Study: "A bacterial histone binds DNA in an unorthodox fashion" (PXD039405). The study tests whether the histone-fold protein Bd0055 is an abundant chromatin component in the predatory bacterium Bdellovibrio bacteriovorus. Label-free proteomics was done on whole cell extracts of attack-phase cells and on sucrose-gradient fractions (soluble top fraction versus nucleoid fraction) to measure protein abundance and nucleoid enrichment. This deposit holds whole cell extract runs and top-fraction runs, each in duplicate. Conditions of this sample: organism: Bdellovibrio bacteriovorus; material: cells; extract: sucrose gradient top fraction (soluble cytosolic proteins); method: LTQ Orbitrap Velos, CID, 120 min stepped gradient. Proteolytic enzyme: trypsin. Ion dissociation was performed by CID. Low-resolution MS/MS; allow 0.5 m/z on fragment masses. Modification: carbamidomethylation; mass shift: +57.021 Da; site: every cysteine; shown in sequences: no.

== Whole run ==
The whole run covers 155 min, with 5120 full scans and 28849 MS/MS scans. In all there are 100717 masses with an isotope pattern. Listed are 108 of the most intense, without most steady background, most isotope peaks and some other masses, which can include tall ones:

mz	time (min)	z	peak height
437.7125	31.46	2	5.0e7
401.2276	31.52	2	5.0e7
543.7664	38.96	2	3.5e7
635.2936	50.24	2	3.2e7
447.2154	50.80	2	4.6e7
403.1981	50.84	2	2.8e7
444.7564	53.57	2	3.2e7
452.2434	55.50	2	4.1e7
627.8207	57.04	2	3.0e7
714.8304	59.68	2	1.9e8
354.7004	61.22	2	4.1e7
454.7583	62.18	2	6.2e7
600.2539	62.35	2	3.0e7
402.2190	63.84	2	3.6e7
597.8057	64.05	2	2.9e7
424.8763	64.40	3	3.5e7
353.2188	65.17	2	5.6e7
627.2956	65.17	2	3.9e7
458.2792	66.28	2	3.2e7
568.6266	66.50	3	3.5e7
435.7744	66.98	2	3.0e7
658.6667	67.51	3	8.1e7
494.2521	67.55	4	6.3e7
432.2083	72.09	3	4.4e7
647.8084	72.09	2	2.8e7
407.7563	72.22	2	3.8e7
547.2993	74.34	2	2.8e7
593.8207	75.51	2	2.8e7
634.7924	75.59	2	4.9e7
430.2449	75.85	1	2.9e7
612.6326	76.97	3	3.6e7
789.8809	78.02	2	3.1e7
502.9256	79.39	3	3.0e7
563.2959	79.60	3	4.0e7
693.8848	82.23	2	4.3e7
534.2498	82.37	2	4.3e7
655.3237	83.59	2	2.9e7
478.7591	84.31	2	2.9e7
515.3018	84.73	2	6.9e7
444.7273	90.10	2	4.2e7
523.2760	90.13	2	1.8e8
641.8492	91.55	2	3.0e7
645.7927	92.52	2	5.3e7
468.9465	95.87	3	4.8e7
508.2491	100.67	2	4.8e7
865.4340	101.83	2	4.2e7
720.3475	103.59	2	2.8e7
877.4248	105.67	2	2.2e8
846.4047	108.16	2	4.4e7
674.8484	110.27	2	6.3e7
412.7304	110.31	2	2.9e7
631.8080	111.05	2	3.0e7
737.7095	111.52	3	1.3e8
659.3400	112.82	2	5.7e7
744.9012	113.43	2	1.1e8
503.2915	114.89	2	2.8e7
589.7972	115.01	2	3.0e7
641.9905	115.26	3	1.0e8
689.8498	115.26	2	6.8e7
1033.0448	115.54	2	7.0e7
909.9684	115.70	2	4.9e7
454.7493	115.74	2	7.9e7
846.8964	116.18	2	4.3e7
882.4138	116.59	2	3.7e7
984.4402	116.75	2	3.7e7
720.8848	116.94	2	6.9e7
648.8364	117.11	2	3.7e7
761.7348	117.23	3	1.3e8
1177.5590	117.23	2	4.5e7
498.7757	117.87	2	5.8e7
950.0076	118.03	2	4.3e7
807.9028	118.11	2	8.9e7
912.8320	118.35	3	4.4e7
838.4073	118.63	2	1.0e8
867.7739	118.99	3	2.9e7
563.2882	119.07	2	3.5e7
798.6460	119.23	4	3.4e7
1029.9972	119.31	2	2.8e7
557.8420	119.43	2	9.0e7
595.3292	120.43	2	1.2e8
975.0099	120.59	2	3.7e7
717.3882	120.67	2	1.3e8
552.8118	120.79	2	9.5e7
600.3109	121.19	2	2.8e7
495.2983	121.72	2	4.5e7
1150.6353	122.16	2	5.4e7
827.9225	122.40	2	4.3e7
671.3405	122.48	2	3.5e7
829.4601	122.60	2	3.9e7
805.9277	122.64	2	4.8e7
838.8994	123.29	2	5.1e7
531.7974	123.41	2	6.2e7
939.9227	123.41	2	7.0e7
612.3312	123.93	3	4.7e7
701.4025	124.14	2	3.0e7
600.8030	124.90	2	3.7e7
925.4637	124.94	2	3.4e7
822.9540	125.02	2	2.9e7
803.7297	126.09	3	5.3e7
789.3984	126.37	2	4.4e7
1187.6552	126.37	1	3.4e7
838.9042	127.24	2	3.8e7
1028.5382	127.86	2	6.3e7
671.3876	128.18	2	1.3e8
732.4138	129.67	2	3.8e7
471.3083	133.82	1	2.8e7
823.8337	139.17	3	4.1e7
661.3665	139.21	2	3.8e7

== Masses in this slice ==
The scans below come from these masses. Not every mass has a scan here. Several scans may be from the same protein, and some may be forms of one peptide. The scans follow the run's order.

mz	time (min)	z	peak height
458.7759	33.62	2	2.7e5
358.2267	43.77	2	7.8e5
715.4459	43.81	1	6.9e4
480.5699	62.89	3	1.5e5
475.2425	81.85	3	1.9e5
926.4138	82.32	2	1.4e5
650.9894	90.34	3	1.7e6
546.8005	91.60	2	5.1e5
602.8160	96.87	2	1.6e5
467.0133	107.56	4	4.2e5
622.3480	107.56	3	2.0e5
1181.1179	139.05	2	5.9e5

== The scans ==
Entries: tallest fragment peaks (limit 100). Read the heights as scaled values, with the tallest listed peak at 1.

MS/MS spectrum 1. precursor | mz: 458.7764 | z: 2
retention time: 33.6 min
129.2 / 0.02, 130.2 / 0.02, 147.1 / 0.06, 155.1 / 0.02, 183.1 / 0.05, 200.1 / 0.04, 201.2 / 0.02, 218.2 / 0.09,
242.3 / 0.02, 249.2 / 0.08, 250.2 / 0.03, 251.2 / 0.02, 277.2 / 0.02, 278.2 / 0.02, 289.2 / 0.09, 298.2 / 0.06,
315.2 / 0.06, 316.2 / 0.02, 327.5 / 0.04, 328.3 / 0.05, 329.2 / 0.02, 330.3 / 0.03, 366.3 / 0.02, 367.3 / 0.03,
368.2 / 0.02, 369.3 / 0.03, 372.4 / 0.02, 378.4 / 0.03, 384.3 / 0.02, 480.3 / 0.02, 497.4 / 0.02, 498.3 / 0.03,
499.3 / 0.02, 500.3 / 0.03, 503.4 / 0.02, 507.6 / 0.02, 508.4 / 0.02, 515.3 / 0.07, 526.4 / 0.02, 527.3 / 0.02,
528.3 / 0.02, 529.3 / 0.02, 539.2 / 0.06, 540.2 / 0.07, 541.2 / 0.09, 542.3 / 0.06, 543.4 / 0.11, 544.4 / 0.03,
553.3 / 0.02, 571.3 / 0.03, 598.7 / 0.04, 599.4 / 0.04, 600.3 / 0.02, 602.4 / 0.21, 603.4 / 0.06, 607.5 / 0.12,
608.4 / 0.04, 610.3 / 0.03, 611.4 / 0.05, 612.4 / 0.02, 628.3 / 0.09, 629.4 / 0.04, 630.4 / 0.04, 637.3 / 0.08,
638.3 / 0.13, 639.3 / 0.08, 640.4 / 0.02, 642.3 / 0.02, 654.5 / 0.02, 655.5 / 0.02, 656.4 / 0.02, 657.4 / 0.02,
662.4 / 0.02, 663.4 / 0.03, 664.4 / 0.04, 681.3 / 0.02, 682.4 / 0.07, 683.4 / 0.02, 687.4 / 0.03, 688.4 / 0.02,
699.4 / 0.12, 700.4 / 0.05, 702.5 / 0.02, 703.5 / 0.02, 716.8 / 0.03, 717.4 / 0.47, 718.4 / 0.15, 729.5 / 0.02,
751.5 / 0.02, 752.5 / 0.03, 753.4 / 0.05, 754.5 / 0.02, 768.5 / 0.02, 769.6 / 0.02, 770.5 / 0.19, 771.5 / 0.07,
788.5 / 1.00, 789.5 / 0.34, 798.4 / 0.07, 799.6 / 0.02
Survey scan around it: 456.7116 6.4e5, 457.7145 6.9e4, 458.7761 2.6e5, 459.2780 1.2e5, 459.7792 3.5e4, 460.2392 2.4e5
Assignment: KADSLIAAK 0.99
Assigned peaks: 788.5 -> y(8), 717.4 -> y(7), 789.5 -> y(8) M+1, 602.4 -> y(6), 770.5 -> b(8), 718.4 -> y(7) M+1, 699.4 -> b(7), 628.3 -> b(6), 289.2 -> y(3), 218.2 -> y(2), 682.4 -> b(7)-NH3, 147.1 -> y(1), 298.2 -> b(3)-NH3, 603.4 -> y(6) M+1, 315.2 -> b(3), 611.4 -> b(6)-NH3, 183.1 -> b(2)-NH3, 753.4 -> b(8)-NH3, 629.4 -> b(6) M+1, 752.5 -> b(8)-H2O, 610.3 -> b(6)-H2O, 754.5 -> b(8)-NH3 M+1, 681.3 -> b(7)-H2O, 612.4 -> b(6)-NH3 M+1, 683.4 -> b(7)-NH3 M+1

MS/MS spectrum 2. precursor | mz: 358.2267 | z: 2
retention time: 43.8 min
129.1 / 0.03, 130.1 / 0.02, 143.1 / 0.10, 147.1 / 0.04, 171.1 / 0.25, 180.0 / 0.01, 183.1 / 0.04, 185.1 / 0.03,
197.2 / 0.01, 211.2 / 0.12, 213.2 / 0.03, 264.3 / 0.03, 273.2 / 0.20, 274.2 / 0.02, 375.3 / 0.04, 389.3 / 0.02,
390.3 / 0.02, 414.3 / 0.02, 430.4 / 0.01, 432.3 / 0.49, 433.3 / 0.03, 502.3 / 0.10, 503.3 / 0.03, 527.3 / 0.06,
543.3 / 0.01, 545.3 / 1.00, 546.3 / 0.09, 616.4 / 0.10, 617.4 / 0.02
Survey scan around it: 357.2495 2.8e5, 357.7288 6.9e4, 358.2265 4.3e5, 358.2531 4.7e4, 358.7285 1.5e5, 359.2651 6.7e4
Assignment: VAIGTVR 0.95
Assigned peaks: 545.3 -> y(5), 432.3 -> y(4), 171.1 -> b(2), 273.2 -> y(5)++, 616.4 -> y(6), 143.1 -> a(2), 546.3 -> y(5) M+1, 527.3 -> y(5)-H2O, 375.3 -> y(3), 264.3 -> y(5)-H2O++, 433.3 -> y(4) M+1, 617.4 -> y(6) M+1

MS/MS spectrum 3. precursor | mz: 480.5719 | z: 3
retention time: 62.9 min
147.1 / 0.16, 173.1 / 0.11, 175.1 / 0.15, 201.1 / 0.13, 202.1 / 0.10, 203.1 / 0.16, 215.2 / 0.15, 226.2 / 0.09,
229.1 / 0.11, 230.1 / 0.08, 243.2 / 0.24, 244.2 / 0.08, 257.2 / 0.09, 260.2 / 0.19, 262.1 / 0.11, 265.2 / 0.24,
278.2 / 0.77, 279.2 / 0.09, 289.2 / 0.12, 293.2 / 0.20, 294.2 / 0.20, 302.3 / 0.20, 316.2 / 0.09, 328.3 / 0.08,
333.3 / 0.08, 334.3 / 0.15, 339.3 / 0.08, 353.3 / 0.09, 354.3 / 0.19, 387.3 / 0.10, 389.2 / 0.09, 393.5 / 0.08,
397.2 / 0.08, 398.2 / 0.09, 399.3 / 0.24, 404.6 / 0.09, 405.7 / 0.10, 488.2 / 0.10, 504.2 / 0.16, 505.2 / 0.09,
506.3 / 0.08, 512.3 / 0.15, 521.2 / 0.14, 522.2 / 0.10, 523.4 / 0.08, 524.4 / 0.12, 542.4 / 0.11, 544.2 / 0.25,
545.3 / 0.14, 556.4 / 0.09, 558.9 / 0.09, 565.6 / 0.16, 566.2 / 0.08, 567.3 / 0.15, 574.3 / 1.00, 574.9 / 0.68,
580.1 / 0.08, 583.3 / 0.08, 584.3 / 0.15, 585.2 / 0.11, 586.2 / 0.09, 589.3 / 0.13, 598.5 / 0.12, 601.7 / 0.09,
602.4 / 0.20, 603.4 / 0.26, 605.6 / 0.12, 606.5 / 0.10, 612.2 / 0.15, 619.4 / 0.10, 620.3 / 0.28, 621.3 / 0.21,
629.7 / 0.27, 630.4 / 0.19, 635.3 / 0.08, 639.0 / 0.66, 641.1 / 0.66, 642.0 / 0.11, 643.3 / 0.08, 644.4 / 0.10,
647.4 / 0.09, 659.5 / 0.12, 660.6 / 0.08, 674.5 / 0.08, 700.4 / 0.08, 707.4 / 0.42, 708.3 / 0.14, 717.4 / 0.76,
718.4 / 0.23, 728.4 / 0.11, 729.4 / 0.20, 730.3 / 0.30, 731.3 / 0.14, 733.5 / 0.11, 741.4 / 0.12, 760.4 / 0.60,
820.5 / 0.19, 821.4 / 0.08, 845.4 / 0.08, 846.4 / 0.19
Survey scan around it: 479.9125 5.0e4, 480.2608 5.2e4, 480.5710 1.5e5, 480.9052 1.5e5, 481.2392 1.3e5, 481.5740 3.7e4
Assignment: YENNVLYIHM(ox)K 0.99
Assigned peaks: 574.3 -> y(9)++ or b(9)++, 639.0 -> y(10)++, 707.4 -> y(5), 620.3 -> b(5), 265.2 -> a(2), 294.2 -> y(2), 293.2 -> b(2), 354.3 -> y(5)++, 820.5 -> y(6), 504.2 -> b(4)-NH3, 147.1 -> y(1), 521.2 -> b(4), 708.3 -> y(5) M+1, 733.5 -> b(6), 389.2 -> b(3)-H2O, 647.4 -> b(10)++, 821.4 -> y(6) M+1

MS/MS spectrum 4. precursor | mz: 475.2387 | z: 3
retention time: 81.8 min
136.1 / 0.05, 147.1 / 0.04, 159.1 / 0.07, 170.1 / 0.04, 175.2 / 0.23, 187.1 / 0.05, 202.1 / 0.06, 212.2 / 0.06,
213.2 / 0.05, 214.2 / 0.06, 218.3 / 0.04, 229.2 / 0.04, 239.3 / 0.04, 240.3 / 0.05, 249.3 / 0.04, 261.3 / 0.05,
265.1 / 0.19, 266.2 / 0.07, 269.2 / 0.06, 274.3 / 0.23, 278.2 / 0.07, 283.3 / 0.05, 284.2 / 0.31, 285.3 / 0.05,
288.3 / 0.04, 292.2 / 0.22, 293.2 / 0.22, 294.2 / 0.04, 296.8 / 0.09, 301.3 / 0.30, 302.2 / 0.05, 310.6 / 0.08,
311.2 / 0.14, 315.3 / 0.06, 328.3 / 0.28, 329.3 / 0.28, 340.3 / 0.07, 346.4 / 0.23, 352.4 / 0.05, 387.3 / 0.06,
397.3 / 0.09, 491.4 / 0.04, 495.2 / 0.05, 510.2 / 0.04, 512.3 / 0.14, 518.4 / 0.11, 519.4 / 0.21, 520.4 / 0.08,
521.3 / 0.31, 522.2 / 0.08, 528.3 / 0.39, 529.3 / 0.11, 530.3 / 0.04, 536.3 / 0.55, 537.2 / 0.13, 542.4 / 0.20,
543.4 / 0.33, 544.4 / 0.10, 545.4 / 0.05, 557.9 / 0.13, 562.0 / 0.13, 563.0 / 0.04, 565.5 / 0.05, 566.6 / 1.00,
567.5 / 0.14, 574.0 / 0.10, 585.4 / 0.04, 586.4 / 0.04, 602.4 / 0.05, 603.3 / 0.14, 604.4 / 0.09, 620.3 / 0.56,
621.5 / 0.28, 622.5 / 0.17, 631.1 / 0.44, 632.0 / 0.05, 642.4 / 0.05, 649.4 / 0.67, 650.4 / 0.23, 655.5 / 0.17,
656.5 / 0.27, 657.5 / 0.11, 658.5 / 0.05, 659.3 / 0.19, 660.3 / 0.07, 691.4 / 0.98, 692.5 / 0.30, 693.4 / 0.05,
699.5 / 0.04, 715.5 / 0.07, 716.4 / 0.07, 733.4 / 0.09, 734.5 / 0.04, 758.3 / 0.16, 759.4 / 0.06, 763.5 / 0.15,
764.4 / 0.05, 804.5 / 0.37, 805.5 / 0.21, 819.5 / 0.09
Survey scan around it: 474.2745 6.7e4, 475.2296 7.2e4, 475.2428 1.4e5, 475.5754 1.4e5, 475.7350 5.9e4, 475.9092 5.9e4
Against scan 3, this peptide measures about 16.00 Da lighter. The peaks in common include scan 3's b(2), b(4), b(5), b(6) and y(1). Moved by the same mass, divided by the ion's charge: scan 3's y(2) to 278.2, y(5) to 691.4, y(5)++ to 346.4, y(6) to 804.5, y(10)++ to 631.1.
Assignment: YENNVLYIHMK 0.99
Assigned peaks: 566.6 -> y(9)++, 691.4 -> y(5), 620.3 -> b(5), 631.1 -> y(10)++, 528.3 -> y(4), 804.5 -> y(6), 521.3 -> b(4), 692.5 -> y(5) M+1, 346.4 -> y(5)++, 293.2 -> b(2), 805.5 -> y(6) M+1, 265.1 -> a(2), 529.3 -> y(4) M+1, 574.0 -> b(9)++, 397.3 -> y(3)-H2O, 733.4 -> b(6), 522.2 -> b(4) M+1, 278.2 -> y(2), 734.5 -> b(6) M+1, 147.1 -> y(1)

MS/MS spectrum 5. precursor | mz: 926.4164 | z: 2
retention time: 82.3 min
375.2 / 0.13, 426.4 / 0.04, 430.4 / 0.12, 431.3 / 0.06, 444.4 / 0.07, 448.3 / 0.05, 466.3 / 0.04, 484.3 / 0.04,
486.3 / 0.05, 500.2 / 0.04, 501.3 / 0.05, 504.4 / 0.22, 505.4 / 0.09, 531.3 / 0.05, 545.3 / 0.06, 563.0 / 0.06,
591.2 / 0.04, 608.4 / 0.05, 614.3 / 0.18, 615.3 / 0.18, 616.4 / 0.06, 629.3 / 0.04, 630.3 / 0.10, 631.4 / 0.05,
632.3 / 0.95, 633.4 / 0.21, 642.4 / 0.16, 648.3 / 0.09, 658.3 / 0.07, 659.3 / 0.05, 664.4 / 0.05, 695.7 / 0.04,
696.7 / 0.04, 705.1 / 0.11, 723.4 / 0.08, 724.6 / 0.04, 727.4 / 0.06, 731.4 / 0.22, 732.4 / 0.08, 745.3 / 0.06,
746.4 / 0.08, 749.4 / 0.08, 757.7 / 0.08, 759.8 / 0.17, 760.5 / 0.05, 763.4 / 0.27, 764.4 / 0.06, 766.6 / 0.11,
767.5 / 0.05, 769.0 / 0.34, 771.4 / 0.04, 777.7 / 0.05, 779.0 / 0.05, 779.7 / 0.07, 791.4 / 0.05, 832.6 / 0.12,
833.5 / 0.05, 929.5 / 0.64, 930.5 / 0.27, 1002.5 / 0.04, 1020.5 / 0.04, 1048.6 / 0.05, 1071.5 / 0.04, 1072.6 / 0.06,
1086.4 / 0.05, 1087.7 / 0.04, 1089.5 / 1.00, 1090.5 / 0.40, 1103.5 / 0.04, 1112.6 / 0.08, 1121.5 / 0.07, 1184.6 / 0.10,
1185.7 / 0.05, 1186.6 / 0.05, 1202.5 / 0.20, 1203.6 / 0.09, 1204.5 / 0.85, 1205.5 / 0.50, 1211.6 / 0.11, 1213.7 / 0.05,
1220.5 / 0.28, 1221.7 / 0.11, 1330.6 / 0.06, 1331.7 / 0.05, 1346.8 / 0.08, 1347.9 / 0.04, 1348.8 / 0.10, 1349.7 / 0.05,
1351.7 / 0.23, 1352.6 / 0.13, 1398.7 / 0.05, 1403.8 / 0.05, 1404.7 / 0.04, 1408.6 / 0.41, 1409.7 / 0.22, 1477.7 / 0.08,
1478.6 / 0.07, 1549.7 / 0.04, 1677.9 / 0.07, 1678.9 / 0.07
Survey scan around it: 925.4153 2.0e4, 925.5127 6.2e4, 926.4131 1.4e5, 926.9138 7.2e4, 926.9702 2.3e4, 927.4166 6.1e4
Assignment: VTDQGFDCPTVQEAER 0.99
Assigned peaks: 1089.5 -> y(9), 632.3 -> y(5), 1204.5 -> y(10), 929.5 -> y(8), 1205.5 -> y(10) M+1, 1408.6 -> y(12), 1090.5 -> y(9) M+1, 769.0 -> y(13)++, 1220.5 -> b(11), 930.5 -> y(8) M+1, 763.4 -> b(7), 1351.7 -> y(11), 1409.7 -> y(12) M+1, 504.4 -> y(4), 731.4 -> y(6), 633.4 -> y(5) M+1, 1202.5 -> b(11)-H2O, 614.3 -> y(5)-H2O, 375.2 -> y(3), 1352.6 -> y(11) M+1, 832.6 -> y(7), 705.1 -> y(12)++, 1221.7 -> b(11) M+1, 630.3 -> b(6)-H2O, 1203.6 -> b(11)-H2O M+1, 648.3 -> b(6), 505.4 -> y(4) M+1, 1477.7 -> b(13), 732.4 -> y(6) M+1, 746.4 -> b(7)-NH3, 1678.9 -> b(15) M+1, 1677.9 -> b(15), 1121.5 -> b(10), 1478.6 -> b(13) M+1, 1330.6 -> b(12)-H2O, 545.3 -> y(9)++, 745.3 -> b(7)-H2O, 764.4 -> b(7) M+1, 1186.6 -> y(10)-H2O, 486.3 -> y(4)-H2O, 833.5 -> y(7) M+1, 501.3 -> b(5), 1020.5 -> b(9), 426.4 -> b(4)-H2O, 1103.5 -> b(10)-H2O, 484.3 -> b(5)-NH3, 1071.5 -> y(9)-H2O

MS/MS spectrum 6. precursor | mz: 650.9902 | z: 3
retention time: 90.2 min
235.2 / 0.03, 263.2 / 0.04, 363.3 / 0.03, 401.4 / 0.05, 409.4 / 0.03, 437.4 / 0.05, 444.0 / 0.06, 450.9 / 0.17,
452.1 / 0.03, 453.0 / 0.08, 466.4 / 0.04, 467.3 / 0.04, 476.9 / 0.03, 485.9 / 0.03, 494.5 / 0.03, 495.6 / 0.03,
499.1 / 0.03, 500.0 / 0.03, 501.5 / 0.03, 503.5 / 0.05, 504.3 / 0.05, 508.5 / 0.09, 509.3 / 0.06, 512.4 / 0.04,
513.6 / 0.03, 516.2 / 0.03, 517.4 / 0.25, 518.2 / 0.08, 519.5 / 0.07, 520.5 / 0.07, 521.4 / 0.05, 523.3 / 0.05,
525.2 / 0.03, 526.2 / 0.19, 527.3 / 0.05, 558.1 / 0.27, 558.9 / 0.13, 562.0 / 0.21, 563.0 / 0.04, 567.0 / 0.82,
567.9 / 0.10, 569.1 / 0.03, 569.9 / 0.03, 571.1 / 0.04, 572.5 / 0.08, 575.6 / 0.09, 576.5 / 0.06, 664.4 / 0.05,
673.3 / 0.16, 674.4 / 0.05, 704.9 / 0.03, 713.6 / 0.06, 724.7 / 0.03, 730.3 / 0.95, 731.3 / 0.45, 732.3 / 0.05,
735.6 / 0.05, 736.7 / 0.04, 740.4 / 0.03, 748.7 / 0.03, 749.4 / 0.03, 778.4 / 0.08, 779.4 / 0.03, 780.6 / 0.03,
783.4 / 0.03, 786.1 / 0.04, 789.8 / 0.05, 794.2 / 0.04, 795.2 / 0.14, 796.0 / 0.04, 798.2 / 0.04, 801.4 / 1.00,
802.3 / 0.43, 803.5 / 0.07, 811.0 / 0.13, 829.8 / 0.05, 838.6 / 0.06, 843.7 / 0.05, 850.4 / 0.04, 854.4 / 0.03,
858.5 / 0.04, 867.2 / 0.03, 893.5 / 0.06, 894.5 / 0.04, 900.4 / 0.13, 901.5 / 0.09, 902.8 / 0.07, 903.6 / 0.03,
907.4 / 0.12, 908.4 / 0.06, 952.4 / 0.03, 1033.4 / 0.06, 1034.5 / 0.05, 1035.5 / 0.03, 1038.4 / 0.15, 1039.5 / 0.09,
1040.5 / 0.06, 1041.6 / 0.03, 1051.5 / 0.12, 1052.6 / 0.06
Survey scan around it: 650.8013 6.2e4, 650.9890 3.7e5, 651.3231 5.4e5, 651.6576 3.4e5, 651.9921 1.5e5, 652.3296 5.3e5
Assignment: VTHVNLNDGTVAGFYSEK 0.99
Assigned peaks: 801.4 -> y(7), 730.3 -> y(6), 567.0 -> b(11)-H2O++, 731.3 -> y(6) M+1, 802.3 -> y(7) M+1, 517.4 -> b(10)-H2O++, 526.2 -> y(4), 450.9 -> y(8)++, 673.3 -> y(5), 795.2 -> b(15)++, 900.4 -> y(8), 1051.5 -> b(10), 575.6 -> b(11)++, 901.5 -> y(8) M+1, 778.4 -> b(7), 1052.6 -> b(10) M+1, 664.4 -> b(6), 527.3 -> y(4) M+1, 674.4 -> y(5) M+1, 779.4 -> b(7) M+1, 783.4 -> y(7)-H2O

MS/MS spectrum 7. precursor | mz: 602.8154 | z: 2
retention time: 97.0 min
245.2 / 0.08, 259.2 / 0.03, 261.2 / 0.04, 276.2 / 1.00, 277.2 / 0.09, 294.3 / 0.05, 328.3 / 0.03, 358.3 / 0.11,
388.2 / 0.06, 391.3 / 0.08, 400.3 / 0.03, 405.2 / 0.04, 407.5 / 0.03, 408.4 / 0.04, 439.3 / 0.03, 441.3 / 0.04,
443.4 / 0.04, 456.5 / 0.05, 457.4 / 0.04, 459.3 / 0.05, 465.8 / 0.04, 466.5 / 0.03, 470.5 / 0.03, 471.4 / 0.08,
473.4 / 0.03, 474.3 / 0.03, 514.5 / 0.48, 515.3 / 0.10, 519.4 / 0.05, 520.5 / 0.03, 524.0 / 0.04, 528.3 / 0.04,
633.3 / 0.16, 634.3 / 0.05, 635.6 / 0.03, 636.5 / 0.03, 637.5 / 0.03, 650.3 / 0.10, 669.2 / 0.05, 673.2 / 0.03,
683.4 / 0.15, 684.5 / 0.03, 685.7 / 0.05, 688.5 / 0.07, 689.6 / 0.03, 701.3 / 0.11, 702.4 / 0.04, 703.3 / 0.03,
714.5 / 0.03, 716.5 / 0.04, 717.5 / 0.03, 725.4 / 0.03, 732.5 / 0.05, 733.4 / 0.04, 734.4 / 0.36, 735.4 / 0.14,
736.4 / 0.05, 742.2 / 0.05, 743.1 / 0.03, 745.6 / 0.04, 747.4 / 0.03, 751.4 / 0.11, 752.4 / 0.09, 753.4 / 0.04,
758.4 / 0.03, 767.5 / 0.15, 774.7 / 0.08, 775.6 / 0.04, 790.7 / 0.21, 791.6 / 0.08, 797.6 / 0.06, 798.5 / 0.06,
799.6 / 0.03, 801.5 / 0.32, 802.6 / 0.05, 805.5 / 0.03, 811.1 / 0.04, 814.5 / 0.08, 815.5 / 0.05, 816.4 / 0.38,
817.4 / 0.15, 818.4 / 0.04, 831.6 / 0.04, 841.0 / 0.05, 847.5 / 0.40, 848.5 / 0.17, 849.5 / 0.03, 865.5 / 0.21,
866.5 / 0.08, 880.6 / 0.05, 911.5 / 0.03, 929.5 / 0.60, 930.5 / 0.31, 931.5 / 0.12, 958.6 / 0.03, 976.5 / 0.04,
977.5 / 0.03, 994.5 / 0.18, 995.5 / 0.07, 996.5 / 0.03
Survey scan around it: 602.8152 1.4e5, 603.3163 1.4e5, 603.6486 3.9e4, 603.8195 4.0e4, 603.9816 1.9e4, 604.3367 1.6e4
Assignment: IPM(ox)LTELDTR 0.99
Assigned peaks: 276.2 -> y(2), 929.5 -> b(8), 847.5 -> y(7), 734.4 -> y(6), 930.5 -> b(8) M+1, 994.5 -> y(8), 848.5 -> y(7) M+1, 633.3 -> y(5), 683.4 -> b(6)-H2O, 735.4 -> y(6) M+1, 358.3 -> b(3), 701.3 -> b(6), 391.3 -> y(3), 814.5 -> b(7), 995.5 -> y(8) M+1, 634.3 -> y(5) M+1, 815.5 -> b(7) M+1, 702.4 -> b(6) M+1, 911.5 -> b(8)-H2O, 684.5 -> b(6)-H2O M+1

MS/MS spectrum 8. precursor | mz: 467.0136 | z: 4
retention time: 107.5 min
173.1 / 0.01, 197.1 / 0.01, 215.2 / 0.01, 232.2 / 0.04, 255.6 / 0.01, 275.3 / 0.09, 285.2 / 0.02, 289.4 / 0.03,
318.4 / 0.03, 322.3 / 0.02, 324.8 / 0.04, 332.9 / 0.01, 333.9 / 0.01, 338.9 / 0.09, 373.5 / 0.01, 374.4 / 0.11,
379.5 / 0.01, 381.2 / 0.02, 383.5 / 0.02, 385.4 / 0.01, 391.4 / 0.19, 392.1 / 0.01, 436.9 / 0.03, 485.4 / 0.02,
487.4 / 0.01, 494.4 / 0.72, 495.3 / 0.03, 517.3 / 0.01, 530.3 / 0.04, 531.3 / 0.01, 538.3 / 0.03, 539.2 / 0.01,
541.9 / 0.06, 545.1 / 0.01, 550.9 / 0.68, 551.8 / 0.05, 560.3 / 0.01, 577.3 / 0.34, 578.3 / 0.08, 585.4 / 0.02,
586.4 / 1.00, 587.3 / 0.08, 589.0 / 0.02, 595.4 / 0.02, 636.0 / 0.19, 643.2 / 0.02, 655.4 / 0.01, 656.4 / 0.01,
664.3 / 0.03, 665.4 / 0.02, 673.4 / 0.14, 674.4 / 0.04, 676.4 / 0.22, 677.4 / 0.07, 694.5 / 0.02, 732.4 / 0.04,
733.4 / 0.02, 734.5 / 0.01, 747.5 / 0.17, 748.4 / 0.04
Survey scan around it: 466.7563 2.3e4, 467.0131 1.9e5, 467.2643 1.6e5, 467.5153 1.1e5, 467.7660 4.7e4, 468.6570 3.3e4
Assignment: EIRPVVALDGGDIVFHK 0.99
Assigned peaks: 586.4 -> y(11)++, 494.4 -> y(9)++, 550.9 -> y(10)++, 577.3 -> b(5)-H2O or y(11)-H2O++, 676.4 -> b(6)-H2O or y(13)-H2O++, 391.4 -> y(11)+++, 636.0 -> y(12)++, 747.5 -> b(7)-H2O, 374.4 -> b(7)-H2O++, 338.9 -> b(6)-H2O++, 530.3 -> y(4), 436.9 -> y(8)++, 381.2 -> b(3)-H2O, 595.4 -> b(5), 531.3 -> y(4) M+1

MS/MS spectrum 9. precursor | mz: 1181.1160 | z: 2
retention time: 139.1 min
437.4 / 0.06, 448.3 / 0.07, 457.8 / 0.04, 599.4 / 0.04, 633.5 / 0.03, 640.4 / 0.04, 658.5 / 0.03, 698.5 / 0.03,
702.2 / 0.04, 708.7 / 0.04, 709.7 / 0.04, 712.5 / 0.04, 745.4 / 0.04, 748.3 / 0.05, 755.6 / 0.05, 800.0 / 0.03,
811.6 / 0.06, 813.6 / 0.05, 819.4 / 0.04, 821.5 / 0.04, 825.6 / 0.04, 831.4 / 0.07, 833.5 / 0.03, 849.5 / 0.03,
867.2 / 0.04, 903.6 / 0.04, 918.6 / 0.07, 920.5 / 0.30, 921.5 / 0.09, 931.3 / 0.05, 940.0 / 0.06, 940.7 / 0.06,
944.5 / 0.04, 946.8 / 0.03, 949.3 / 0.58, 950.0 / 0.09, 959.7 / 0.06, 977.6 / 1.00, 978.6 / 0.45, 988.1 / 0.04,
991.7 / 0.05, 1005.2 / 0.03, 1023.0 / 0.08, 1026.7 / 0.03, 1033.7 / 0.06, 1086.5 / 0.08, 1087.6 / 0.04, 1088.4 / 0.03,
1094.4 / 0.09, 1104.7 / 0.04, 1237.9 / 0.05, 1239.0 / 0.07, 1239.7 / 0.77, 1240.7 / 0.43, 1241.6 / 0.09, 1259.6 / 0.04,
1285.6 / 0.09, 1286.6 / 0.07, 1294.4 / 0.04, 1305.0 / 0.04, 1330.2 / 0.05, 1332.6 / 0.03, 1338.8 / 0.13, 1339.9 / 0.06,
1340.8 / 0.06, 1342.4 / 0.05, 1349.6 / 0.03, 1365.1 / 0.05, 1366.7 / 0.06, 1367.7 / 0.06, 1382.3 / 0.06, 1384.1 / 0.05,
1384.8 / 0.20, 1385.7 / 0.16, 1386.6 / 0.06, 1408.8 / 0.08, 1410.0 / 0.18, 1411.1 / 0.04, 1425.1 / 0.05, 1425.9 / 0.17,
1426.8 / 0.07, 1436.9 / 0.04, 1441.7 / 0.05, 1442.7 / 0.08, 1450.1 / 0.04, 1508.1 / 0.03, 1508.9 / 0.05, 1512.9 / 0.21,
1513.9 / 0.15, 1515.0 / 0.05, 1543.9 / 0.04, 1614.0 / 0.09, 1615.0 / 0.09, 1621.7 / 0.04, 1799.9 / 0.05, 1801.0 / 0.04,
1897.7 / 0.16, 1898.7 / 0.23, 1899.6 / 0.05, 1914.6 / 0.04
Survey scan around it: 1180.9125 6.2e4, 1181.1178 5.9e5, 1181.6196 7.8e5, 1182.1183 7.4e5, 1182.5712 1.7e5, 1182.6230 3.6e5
Assignment: IFGFPWTSSVYVGPDFITVTK 0.99
Assigned peaks: 977.6 -> y(9), 1239.7 -> y(11), 949.3 -> y(17)++, 978.6 -> y(9) M+1, 1240.7 -> y(11) M+1, 920.5 -> y(8), 1512.9 -> y(14), 1384.8 -> b(12), 1425.9 -> y(13), 1385.7 -> b(12) M+1, 1513.9 -> y(14) M+1, 1338.8 -> y(12), 1285.6 -> b(11), 1614.0 -> y(15), 921.5 -> y(8) M+1, 1615.0 -> y(15) M+1, 1408.8 -> y(13)-NH3, 831.4 -> b(7)-H2O, 1286.6 -> b(11) M+1, 448.3 -> y(4), 1426.8 -> y(13) M+1, 918.6 -> b(8)-H2O, 1366.7 -> b(12)-H2O, 1367.7 -> b(12)-H2O M+1, 437.4 -> a(4), 1339.9 -> y(12) M+1, 959.7 -> y(9)-H2O, 1799.9 -> y(16), 1441.7 -> b(13), 821.5 -> a(7), 708.7 -> y(6), 1104.7 -> b(10)-H2O, 903.6 -> y(8)-NH3, 849.5 -> b(7)

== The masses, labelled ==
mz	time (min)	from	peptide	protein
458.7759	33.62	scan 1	KADSLIAAK	carA
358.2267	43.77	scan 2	VAIGTVR	carA
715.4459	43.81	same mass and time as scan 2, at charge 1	VAIGTVR	carA
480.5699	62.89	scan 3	YENNVLYIHM(ox)K	NifU related protein (Q6MKP7)
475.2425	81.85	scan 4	YENNVLYIHMK	NifU related protein (Q6MKP7)
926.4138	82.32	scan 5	VTDQGFDCPTVQEAER	NifU related protein (Q6MKP7)
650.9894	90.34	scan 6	VTHVNLNDGTVAGFYSEK	carA
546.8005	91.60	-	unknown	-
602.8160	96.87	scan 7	IPM(ox)LTELDTR	carA
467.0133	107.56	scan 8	EIRPVVALDGGDIVFHK	NifU related protein (Q6MKP7)
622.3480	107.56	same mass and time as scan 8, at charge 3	EIRPVVALDGGDIVFHK	NifU related protein (Q6MKP7)
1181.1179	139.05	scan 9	IFGFPWTSSVYVGPDFITVTK	NifU related protein (Q6MKP7)

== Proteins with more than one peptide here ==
- Scans 1, 2, 6 and 7: 4 peptides of Carbamoyl phosphate synthase small chain (carA, Q6MPJ7). These scans cover residues 100-109, 137-145, 230-236 and 306-323 of its 354 residues.
- Scans 3, 4, 5, 8 and 9: 4 peptides of NifU related protein (Bd2341, Q6MKP7). These scans cover residues 28-43, 50-70 and 125-152 of its 186 residues.